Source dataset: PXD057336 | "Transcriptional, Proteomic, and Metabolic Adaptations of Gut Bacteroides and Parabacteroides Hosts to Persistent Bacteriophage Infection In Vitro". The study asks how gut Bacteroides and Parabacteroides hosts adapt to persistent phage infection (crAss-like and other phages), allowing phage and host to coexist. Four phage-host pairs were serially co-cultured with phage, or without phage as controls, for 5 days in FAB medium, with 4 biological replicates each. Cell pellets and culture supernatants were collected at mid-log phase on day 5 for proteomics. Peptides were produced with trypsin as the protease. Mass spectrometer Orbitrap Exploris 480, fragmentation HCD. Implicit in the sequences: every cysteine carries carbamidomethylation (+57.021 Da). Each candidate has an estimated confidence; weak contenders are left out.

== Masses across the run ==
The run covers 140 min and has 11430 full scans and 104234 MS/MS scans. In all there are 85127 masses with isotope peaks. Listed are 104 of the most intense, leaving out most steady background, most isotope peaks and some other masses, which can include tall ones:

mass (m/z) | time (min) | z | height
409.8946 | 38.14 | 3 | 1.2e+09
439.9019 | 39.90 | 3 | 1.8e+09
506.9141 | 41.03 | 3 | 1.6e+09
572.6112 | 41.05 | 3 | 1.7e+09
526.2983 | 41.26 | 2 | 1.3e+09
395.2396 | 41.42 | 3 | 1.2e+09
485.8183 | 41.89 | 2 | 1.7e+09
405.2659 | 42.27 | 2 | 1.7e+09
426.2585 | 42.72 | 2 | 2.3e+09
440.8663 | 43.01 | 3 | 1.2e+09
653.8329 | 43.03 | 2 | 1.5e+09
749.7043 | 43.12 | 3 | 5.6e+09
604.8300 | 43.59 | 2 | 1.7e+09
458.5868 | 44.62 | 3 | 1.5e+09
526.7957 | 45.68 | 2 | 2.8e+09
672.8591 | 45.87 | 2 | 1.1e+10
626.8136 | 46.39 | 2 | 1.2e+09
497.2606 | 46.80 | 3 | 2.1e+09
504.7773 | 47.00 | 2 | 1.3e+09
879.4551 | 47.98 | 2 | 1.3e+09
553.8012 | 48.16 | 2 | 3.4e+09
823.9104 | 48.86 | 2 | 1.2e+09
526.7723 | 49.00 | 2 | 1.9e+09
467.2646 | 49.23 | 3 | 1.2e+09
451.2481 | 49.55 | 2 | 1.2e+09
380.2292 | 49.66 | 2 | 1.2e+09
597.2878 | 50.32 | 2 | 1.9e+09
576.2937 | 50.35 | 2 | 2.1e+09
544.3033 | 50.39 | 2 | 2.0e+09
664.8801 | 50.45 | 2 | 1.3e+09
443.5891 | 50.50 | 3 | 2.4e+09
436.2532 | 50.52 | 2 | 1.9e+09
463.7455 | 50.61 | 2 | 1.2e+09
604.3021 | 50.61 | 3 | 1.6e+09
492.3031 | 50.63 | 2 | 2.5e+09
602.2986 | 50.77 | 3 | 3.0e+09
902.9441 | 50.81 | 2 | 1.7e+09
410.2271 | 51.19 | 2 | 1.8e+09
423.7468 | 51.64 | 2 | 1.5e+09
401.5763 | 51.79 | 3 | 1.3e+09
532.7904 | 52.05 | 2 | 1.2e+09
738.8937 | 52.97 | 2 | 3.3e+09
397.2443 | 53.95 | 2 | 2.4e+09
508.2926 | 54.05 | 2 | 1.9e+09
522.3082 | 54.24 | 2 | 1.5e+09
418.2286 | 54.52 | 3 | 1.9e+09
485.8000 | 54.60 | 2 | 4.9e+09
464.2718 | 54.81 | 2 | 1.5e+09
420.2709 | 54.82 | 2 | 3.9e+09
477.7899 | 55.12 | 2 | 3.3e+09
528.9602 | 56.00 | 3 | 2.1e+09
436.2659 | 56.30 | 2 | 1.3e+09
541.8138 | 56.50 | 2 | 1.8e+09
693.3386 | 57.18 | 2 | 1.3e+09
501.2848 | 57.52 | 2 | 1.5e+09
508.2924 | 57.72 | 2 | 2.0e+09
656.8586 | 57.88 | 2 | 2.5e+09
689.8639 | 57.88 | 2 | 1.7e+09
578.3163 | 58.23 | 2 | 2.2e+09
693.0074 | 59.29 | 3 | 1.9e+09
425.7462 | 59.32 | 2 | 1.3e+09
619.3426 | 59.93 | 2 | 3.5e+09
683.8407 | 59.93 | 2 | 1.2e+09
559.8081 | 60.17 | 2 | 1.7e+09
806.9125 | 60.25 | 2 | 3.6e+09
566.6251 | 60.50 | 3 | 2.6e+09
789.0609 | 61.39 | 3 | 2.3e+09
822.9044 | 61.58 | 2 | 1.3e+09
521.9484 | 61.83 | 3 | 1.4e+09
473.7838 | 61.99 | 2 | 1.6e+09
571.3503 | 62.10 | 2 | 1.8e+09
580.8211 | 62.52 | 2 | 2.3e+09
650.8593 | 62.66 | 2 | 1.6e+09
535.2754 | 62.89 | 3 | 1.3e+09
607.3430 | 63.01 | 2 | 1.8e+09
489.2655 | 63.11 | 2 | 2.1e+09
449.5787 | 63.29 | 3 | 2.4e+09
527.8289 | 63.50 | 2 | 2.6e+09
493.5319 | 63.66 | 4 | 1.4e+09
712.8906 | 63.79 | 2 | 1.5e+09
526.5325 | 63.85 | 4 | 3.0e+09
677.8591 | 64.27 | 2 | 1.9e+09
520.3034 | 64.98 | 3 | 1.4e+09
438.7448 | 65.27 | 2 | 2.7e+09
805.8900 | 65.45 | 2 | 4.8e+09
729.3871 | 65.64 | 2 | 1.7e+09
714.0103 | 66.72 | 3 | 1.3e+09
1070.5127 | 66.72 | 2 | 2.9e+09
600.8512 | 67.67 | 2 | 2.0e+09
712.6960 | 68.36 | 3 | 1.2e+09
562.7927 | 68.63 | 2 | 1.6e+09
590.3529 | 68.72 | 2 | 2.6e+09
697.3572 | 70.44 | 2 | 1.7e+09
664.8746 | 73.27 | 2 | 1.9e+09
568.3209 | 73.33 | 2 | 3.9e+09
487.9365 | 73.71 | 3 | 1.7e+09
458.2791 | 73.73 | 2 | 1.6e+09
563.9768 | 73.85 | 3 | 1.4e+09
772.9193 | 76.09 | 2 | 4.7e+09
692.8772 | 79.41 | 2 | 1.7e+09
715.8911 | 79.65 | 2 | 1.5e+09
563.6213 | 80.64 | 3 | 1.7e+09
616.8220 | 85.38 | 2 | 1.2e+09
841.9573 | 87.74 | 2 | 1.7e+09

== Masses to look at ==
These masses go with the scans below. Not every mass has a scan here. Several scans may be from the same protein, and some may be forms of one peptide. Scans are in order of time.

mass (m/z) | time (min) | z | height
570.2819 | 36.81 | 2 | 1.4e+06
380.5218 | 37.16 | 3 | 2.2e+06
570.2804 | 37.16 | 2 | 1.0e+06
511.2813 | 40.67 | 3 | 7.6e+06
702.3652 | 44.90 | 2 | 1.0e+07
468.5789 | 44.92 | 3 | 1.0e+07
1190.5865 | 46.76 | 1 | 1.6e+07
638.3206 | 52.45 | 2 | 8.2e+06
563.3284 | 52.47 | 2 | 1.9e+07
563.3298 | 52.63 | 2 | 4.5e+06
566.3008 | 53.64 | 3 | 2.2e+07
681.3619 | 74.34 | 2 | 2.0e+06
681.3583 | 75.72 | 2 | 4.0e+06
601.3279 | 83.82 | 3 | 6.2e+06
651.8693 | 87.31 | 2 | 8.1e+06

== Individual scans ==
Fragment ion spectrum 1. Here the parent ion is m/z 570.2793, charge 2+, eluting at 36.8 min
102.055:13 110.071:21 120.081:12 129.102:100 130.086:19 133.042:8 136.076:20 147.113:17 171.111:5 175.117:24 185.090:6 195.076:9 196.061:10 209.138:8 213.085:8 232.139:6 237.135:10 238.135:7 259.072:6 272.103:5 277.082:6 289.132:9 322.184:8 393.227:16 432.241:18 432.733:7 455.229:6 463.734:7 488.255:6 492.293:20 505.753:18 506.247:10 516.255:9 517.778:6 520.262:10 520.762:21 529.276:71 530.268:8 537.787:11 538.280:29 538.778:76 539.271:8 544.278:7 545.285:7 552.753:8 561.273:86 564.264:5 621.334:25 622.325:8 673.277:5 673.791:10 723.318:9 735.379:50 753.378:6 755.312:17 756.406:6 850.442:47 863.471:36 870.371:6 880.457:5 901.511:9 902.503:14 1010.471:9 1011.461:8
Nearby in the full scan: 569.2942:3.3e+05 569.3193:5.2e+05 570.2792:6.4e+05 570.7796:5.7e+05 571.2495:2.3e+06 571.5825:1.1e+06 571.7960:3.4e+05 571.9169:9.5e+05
Leading candidate: EM(+15.99)KNEVAFR - very high
From: DUF4831 family protein (BILFYP9_04511, A0A6N2XEZ7, Bacteroides intestinalis)
Peak labels:
* 102.055 = a1
* 120.081 = F immonium
* 175.117 = y1
* 213.085 = b2-CH4SO
* 238.135 = y4-NH3^2
* 259.072 = b2-H2O
* 277.082 = b2
* 322.184 = y2
* 393.227 = y3
* 432.241 = y7^2
* 492.293 = y4
* 505.753 = y8^2
* 538.280 = prec-CH4SO^2
* 561.273 = prec-H2O^2
* 621.334 = y5
* 735.379 = y6
* 863.471 = y7

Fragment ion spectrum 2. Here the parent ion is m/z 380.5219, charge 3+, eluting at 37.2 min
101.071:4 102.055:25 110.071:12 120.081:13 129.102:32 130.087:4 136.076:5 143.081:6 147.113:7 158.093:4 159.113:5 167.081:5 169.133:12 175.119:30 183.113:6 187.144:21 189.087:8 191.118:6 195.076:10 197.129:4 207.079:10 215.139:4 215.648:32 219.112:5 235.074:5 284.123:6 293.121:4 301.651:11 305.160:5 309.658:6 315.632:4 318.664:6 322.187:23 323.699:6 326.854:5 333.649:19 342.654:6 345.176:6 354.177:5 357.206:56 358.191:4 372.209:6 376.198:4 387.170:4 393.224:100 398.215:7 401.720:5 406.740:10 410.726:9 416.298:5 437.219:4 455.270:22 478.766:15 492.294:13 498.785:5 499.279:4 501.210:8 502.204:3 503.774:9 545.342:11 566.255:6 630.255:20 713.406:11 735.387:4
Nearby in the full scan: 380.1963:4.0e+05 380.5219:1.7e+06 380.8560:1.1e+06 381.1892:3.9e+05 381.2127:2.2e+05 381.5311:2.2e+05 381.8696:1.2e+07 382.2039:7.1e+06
The same neutral mass as scan 1, at another charge and at about the same time. Recurring here: that scan's y1, y2, y3 and y4.
Leading candidate: EM(+15.99)KNEVAFR - very high
From: DUF4831 family protein (BILFYP9_04511, A0A6N2XEZ7, Bacteroides intestinalis)
Peak labels:
* 102.055 = a1
* 120.081 = F immonium
* 158.093 = y1-NH3
* 175.119 = y1
* 305.160 = y2-NH3
* 315.632 = b5-H2O^2
* 322.187 = y2
* 376.198 = y3-NH3
* 387.170 = b3-H2O
* 393.224 = y3
* 492.294 = y4
* 501.210 = b4-H2O
* 630.255 = b5-H2O

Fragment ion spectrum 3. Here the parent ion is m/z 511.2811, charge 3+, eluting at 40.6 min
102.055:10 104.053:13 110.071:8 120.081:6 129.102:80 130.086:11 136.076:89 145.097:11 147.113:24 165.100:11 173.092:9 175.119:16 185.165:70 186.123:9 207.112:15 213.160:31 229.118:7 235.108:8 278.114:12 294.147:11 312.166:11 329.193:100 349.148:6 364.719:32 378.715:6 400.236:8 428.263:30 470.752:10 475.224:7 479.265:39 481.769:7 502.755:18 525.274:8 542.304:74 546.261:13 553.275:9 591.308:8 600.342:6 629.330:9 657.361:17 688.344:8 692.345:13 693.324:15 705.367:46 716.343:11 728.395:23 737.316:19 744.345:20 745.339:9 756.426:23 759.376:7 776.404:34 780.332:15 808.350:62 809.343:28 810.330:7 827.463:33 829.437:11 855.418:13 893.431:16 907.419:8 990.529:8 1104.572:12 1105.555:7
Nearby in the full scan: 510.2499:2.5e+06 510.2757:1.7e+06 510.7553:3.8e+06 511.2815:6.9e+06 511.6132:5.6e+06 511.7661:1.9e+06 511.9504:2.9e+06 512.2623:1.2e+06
Leading candidate: KKVDEGVAYNVPGR - very high
From: DUF4831 family protein (BILFYP9_04511, A0A6N2XEZ7, Bacteroides intestinalis)
Peak labels:
* 102.055 = E immonium
* 129.102 = b2^2
* 136.076 = Y immonium
* 165.100 = y3^2
* 175.119 = y1
* 207.112 = int(AY-CO)
* 235.108 = int(AY)
* 278.114 = int(YN)
* 312.166 = y3-NH3
* 329.193 = y3
* 378.715 = b7^2
* 428.263 = y4
* 525.274 = y5-NH3
* 542.304 = y5
* 600.342 = b5
* 657.361 = b6
* 688.344 = y6-NH3
* 705.367 = y6
* 756.426 = b7
* 759.376 = y7-NH3
* 776.404 = y7
* 827.463 = b8
* 990.529 = b9
* 1104.572 = b10

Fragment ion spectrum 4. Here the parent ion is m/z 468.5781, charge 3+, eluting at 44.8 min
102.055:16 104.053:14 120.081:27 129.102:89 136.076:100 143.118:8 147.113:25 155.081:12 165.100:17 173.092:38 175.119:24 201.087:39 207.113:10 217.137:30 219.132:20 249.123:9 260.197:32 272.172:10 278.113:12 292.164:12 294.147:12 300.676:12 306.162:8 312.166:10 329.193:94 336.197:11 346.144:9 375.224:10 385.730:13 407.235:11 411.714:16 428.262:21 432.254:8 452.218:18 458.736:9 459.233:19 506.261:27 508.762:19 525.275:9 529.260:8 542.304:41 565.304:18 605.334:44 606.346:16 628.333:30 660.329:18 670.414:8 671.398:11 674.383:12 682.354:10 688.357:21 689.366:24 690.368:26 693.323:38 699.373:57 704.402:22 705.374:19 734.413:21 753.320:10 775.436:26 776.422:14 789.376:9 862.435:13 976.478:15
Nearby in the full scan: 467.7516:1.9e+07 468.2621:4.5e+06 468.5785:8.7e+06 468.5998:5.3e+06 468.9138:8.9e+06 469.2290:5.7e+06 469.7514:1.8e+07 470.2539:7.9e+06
Relative to scan 3, the neutral mass is about 128.11 Da lighter. Shared peaks include that scan's y1, y3, y3^2, y4, y5 and y6. Shifted by that mass: that scan's b6 to 529.260 (b5 here), b7 to 628.333 (b6 here), b9 to 862.435 (b8 here), b10 to 976.478 (b9 here).
Leading candidate: KVDEGVAYNVPGR - high
From: DUF4831 family protein (BILFYP9_04511, A0A6N2XEZ7, Bacteroides intestinalis)
Peak labels:
* 102.055 = E immonium
* 136.076 = Y immonium
* 165.100 = y3^2
* 175.119 = y1
* 312.166 = y3-NH3
* 329.193 = y3
* 428.262 = y4
* 525.275 = y5-NH3
* 529.260 = b5
* 542.304 = y5
* 628.333 = b6
* 699.373 = b7
* 705.374 = y6
* 862.435 = b8
* 976.478 = b9
Probable second peptide in the scan: KKENGAAVVMDLK, 3+, precursor 468.27. Ions: y1 147.113, y2 260.197, y3 375.224, y4 506.261, y5 605.334, y6 704.402, y7 775.436

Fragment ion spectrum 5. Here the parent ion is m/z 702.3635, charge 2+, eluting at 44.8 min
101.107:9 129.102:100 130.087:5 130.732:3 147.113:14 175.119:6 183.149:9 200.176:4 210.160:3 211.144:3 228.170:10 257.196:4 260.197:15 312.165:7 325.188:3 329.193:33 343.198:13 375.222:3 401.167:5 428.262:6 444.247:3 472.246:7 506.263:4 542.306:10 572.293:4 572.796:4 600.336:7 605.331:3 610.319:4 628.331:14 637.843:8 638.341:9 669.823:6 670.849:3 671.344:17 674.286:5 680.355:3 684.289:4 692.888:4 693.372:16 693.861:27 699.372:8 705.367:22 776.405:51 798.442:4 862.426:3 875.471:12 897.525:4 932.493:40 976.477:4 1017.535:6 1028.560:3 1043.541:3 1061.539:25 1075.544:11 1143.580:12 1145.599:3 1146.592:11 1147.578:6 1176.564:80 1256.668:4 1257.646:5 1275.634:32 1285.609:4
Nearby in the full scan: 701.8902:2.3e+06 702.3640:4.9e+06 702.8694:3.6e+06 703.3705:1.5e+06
Same neutral mass as scan 4, at another charge and at about the same time. Recurring here: scan 4's b7, b8, b9, y1, y3, y4, y5 and y6.
Leading candidate: KVDEGVAYNVPGR - high
From: DUF4831 family protein (BILFYP9_04511, A0A6N2XEZ7, Bacteroides intestinalis)
Peak labels:
* 101.107 = a1
* 175.119 = y1
* 200.176 = a2
* 210.160 = b2-H2O
* 211.144 = b2-NH3
* 228.170 = b2
* 312.165 = y3-NH3
* 325.188 = b3-H2O
* 329.193 = y3
* 343.198 = b3
* 401.167 = int(VDEG)
* 428.262 = y4
* 542.306 = y5
* 600.336 = a6
* 610.319 = b6-H2O
* 628.331 = b6
* 693.861 = prec-NH3^2
* 699.372 = b7
* 705.367 = y6
* 776.405 = y7
* 862.426 = b8
* 875.471 = y8
* 932.493 = y9
* 976.477 = b9
* 1061.539 = y10
* 1075.544 = b10
* 1176.564 = y11
* 1275.634 = y12

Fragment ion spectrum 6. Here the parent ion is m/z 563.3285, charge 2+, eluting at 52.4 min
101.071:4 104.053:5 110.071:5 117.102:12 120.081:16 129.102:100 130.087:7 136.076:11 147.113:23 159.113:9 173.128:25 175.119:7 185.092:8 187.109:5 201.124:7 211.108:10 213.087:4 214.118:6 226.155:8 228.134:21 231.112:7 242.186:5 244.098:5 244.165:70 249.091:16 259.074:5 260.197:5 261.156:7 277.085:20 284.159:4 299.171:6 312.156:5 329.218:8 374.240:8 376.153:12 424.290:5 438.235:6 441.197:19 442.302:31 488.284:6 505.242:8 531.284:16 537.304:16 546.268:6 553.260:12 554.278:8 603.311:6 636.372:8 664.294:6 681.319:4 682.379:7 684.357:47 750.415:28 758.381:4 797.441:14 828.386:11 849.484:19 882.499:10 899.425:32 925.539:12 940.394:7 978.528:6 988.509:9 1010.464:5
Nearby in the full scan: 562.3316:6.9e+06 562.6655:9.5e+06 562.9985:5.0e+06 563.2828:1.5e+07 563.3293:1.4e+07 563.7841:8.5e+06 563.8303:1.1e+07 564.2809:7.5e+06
Leading candidate: SIKIPEVDPK - very high
From: DUF4831 family protein (BILFYP9_04511, A0A6N2XEZ7, Bacteroides intestinalis)
Peak labels:
* 129.102 = y1-H2O
* 130.087 = y1-NH3
* 147.113 = y1
* 173.128 = a2
* 201.124 = b2
* 226.155 = y2-H2O
* 244.165 = y2
* 312.156 = int(VDP)
* 329.218 = b3
* 424.290 = b4-H2O
* 441.197 = int(PEVD)
* 442.302 = b4
* 684.357 = y6
* 797.441 = y7
* 882.499 = b8
* 925.539 = y8
Probable second peptide in the scan: M(+15.99)EVNVYNIK, 2+, precursor 563.28. Ions: y2 260.197, b2 277.085, y3 374.240, b3 376.153, y4 537.304, y5 636.372, y6 750.415, y7 849.484, y8 978.528

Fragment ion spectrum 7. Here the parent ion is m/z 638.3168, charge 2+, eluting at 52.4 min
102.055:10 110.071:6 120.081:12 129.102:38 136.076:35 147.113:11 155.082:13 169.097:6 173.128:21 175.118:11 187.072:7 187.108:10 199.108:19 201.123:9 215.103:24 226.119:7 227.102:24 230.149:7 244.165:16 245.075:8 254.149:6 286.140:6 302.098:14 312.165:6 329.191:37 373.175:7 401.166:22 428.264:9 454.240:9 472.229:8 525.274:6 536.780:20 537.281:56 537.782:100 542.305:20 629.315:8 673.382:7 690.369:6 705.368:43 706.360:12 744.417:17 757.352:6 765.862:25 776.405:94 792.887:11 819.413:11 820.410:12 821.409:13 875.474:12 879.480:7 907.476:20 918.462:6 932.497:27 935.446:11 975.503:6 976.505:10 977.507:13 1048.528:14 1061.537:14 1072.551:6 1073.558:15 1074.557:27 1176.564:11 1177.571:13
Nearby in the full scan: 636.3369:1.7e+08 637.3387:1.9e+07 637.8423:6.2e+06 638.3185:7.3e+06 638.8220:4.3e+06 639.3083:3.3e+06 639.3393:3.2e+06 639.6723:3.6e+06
Against scan 5, the neutral mass is about 128.09 Da lighter. Shared peaks include scan 5's y4, y5, y6, y7, y8, y9, y10 and y11. Shifted by that mass: scan 5's b3 to 215.103 (b2 here).
Leading candidate: VDEGVAYNVPGR - high
From: DUF4831 family protein (BILFYP9_04511, A0A6N2XEZ7, Bacteroides intestinalis)
Peak labels:
* 102.055 = E immonium
* 136.076 = Y immonium
* 175.118 = y1
* 187.108 = a2
* 215.103 = b2
* 254.149 = int(VPG)
* 286.140 = int(EGV)
* 302.098 = int(DEG)
* 312.165 = y3-NH3
* 329.191 = y3
* 373.175 = a4
* 401.166 = b4
* 428.264 = y4
* 525.274 = y5-NH3
* 542.305 = y5
* 629.315 = prec-H2O^2
* 705.368 = y6
* 776.405 = y7
* 875.474 = y8
* 932.497 = y9
* 1061.537 = y10
* 1176.564 = y11
* 1177.571 = y11 isotope

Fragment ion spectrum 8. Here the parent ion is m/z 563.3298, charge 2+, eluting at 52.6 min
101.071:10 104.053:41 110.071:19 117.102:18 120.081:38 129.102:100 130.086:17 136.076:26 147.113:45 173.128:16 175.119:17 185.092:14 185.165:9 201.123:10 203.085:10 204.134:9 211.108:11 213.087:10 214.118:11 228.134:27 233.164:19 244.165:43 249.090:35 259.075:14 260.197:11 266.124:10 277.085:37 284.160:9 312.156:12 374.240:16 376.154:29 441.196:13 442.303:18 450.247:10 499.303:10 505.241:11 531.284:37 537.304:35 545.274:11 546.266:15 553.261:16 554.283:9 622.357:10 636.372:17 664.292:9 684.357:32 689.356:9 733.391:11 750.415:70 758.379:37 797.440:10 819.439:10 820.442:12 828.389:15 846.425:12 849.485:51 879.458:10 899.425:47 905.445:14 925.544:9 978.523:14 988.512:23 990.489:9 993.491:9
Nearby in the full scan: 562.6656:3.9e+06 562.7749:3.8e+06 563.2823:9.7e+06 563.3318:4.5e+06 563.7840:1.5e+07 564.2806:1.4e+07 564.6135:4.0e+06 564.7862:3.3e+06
The same precursor as scan 6 and at about the same time. Recurring here: that scan's b2, b4, y1, y2, y6 and y7.
Leading candidate: SIKIPEVDPK - very high
From: DUF4831 family protein (BILFYP9_04511, A0A6N2XEZ7, Bacteroides intestinalis)
Peak labels:
* 129.102 = y1-H2O
* 130.086 = y1-NH3
* 147.113 = y1
* 173.128 = a2
* 201.123 = b2
* 244.165 = y2
* 442.303 = b4
* 684.357 = y6
* 797.440 = y7
Probable second peptide in the scan: M(+15.99)EVNVYNIK, 2+, precursor 563.28. Ions: y2 260.197, b2 277.085, y3 374.240, b3 376.154, y4 537.304, y5 636.372, y6 750.415, y7 849.485, y8 978.523

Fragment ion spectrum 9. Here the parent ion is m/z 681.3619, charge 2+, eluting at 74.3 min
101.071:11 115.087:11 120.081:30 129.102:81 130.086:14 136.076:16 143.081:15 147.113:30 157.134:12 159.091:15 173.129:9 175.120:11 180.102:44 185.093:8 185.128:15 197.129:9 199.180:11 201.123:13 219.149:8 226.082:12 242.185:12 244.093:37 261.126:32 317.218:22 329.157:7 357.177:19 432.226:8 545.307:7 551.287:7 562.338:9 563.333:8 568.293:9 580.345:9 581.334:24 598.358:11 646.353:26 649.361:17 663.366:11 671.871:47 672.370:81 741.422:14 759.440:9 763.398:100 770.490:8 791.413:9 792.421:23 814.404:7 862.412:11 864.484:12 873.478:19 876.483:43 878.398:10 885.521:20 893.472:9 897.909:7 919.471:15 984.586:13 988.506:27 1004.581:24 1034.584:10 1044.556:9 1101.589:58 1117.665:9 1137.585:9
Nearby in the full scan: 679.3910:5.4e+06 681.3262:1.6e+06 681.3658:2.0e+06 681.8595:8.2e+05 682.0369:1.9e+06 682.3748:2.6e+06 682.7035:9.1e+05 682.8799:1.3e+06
Leading candidate: LM(+15.99)LDNLTLQER - very high
From: DUF4831 family protein (BILFYP9_04511, A0A6N2XEZ7, Bacteroides intestinalis)
Peak labels:
* 101.071 = Q immonium
* 175.120 = y1
* 197.129 = b2-CH4SO
* 261.126 = b2
* 432.226 = y3
* 545.307 = y4
* 646.353 = y5
* 649.361 = prec-CH4SO^2
* 741.422 = y6-H2O
* 759.440 = y6
* 873.478 = y7
* 988.506 = y8
* 1101.589 = y9

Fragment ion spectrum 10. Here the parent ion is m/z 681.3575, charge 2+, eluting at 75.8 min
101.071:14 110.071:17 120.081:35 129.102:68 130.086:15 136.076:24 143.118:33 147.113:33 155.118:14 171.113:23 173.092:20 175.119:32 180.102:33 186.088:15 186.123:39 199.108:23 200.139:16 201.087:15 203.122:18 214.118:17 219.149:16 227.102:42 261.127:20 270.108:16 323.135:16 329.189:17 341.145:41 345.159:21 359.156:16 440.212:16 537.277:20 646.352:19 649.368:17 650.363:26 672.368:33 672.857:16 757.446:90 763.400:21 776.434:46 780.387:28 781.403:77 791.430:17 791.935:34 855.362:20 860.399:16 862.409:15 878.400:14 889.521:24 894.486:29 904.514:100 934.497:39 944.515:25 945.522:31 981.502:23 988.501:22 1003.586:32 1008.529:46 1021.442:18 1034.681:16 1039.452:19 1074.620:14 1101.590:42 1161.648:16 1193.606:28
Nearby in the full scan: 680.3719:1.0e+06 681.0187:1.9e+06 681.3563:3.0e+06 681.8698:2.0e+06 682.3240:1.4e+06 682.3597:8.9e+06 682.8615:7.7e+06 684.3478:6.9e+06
Same precursor as scan 9. The peaks in common include that scan's b2, y1, y5, y8 and y9.
Leading candidate: LM(+15.99)LDNLTLQER - high
From: DUF4831 family protein (BILFYP9_04511, A0A6N2XEZ7, Bacteroides intestinalis)
Peak labels:
* 101.071 = Q immonium
* 175.119 = y1
* 261.127 = b2
* 646.352 = y5
* 988.501 = y8
* 1101.590 = y9
Probable second peptide in the scan: EASAVFPETVLAK, 2+, precursor 681.37. Ions: y1 147.113, b2 201.087, b4 359.156, y7 757.446, y8 904.514, y9 1003.586, y10 1074.620, y11 1161.648

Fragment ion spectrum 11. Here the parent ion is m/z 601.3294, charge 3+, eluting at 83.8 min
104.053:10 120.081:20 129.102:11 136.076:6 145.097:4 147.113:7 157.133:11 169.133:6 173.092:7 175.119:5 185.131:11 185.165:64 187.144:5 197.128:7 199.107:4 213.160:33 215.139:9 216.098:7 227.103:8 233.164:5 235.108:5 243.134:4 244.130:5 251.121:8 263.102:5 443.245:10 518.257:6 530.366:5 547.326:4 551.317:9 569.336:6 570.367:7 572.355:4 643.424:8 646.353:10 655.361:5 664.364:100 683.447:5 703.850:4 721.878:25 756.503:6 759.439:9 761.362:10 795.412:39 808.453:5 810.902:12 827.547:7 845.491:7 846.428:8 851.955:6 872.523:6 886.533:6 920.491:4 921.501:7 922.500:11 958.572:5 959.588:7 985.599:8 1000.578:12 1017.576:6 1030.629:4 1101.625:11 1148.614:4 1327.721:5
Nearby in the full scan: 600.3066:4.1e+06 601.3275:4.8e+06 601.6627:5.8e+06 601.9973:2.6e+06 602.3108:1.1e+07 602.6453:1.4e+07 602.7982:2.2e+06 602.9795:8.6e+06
Leading candidate: VLFDPETGALLKVDRE - very high
From: DUF4831 family protein (BILFYP9_04511, A0A6N2XEZ7, Bacteroides intestinalis)
Peak labels:
* 120.081 = F immonium
* 185.165 = a2
* 199.107 = int(PE-CO)
* 213.160 = b2
* 227.103 = int(PE)
* 235.108 = int(FD-CO)
* 251.121 = y4-NH3^2
* 263.102 = int(FD)
* 518.257 = y4
* 551.317 = y10^2
* 646.353 = y5
* 655.361 = y12-H2O^2
* 664.364 = y12^2
* 721.878 = y13^2
* 759.439 = y6
* 795.412 = y14^2
* 851.955 = y15^2
* 872.523 = y7
* 1000.578 = y9
* 1101.625 = y10
* 1327.721 = y12
Probable second peptide in the scan: TAAYLLPVLNK, 2+, precursor 601.86. Ions: y1 147.113, b2 173.092, b3 244.130, y6 683.447, y8 959.588, y9 1030.629

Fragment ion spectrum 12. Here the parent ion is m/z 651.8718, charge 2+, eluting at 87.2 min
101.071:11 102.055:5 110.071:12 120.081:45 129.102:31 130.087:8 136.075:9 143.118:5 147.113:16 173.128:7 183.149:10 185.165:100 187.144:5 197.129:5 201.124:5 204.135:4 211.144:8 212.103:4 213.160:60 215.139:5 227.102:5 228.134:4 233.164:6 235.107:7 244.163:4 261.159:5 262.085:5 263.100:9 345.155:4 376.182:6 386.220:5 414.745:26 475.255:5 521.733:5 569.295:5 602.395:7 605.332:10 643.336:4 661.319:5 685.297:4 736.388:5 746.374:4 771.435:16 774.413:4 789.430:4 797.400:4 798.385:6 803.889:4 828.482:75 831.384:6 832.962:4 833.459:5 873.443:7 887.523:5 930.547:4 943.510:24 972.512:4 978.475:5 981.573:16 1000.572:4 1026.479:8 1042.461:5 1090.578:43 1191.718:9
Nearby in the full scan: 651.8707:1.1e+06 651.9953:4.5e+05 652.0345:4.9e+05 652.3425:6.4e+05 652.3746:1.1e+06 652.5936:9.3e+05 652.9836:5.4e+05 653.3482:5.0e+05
Compared with scan 11, the neutral mass is about 499.24 Da lighter. The peaks in common include scan 11's b2. Moved by the same mass, divided by the ion's charge: scan 11's y5 to 147.113 (y1 here), y12 to 828.482 (y8 here), y12^2 to 414.745 (y8^2 here).
Leading candidate: VLFDPETGALLK - high
From: DUF4831 family protein (BILFYP9_04511, A0A6N2XEZ7, Bacteroides intestinalis)
Peak labels:
* 102.055 = E immonium
* 120.081 = F immonium
* 129.102 = y1-H2O
* 130.087 = y1-NH3
* 147.113 = y1
* 185.165 = a2
* 213.160 = b2
* 227.102 = int(PE)
* 233.164 = int(LF-CO)
* 261.159 = int(LF)
* 414.745 = y8^2
* 475.255 = b4
* 569.295 = int(PETGAL)
* 828.482 = y8
* 943.510 = y9
* 1090.578 = y10
Probable second peptide in the scan: VLNDKFGILDGLM(+15.99)TTVHSTTATQK, 4+, precursor 652.34. Ions: y7 736.388, b7 774.413, y8 873.443, y9 972.512

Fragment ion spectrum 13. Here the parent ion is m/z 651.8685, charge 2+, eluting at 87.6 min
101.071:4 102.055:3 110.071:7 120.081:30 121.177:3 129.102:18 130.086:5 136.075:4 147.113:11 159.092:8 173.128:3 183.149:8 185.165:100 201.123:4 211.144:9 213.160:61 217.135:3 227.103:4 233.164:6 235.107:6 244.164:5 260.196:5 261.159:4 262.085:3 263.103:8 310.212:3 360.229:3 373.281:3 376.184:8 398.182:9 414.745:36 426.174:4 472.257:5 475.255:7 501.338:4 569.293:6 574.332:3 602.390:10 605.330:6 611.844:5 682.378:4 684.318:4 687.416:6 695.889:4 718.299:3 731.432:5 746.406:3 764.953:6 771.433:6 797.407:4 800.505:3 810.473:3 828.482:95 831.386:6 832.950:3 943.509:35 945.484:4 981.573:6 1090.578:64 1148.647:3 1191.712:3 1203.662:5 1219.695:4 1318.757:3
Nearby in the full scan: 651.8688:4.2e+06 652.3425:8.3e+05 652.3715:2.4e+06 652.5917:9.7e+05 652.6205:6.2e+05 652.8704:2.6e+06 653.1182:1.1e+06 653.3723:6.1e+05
The same precursor as scan 12 and at about the same time. Recurring here: that scan's b2, b4, y1, y8, y8^2, y9 and y10.
Leading candidate: VLFDPETGALLK - very high
From: DUF4831 family protein (BILFYP9_04511, A0A6N2XEZ7, Bacteroides intestinalis)
Peak labels:
* 102.055 = E immonium
* 120.081 = F immonium
* 129.102 = y1-H2O
* 130.086 = y1-NH3
* 147.113 = y1
* 185.165 = a2
* 213.160 = b2
* 227.103 = int(PE)
* 233.164 = int(LF-CO)
* 235.107 = int(FD-CO)
* 260.196 = y2
* 261.159 = int(LF)
* 263.103 = int(FD)
* 360.229 = b3
* 373.281 = y3
* 376.184 = int(LFD)
* 414.745 = y8^2
* 472.257 = y9^2
* 475.255 = b4
* 501.338 = y5
* 569.293 = int(PETGAL)
* 602.390 = y6
* 731.432 = y7
* 810.473 = y8-H2O
* 828.482 = y8
* 943.509 = y9
* 1090.578 = y10
* 1203.662 = y11

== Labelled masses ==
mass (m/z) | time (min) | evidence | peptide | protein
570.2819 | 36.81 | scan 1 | EM(+15.99)KNEVAFR | DUF4831 family protein (A0A6N2XEZ7)
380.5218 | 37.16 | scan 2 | EM(+15.99)KNEVAFR | DUF4831 family protein (A0A6N2XEZ7)
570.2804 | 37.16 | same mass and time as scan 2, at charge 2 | EM(+15.99)KNEVAFR | DUF4831 family protein (A0A6N2XEZ7)
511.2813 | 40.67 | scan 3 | KKVDEGVAYNVPGR | DUF4831 family protein (A0A6N2XEZ7)
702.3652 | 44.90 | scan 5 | KVDEGVAYNVPGR | DUF4831 family protein (A0A6N2XEZ7)
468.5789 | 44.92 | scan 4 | KVDEGVAYNVPGR | DUF4831 family protein (A0A6N2XEZ7)
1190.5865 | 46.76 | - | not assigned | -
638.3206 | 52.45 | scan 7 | VDEGVAYNVPGR | DUF4831 family protein (A0A6N2XEZ7)
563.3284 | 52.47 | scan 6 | SIKIPEVDPK | DUF4831 family protein (A0A6N2XEZ7)
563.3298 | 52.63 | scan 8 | SIKIPEVDPK | DUF4831 family protein (A0A6N2XEZ7)
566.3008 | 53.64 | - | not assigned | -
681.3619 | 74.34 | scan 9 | LM(+15.99)LDNLTLQER | DUF4831 family protein (A0A6N2XEZ7)
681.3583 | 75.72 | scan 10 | LM(+15.99)LDNLTLQER | DUF4831 family protein (A0A6N2XEZ7)
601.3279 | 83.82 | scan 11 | VLFDPETGALLKVDRE | DUF4831 family protein (A0A6N2XEZ7)
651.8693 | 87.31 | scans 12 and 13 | VLFDPETGALLK | DUF4831 family protein (A0A6N2XEZ7)

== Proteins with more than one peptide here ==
- Scans 1, 2, 3, 4, 5, 6, 7, 8, 9, 10, 11, 12 and 13: 8 peptides of DUF4831 family protein (BILFYP9_04511, A0A6N2XEZ7, Bacteroides intestinalis). These scans cover residues 204-214, 239-247, 274-297 and 338-353 of its 353 residues.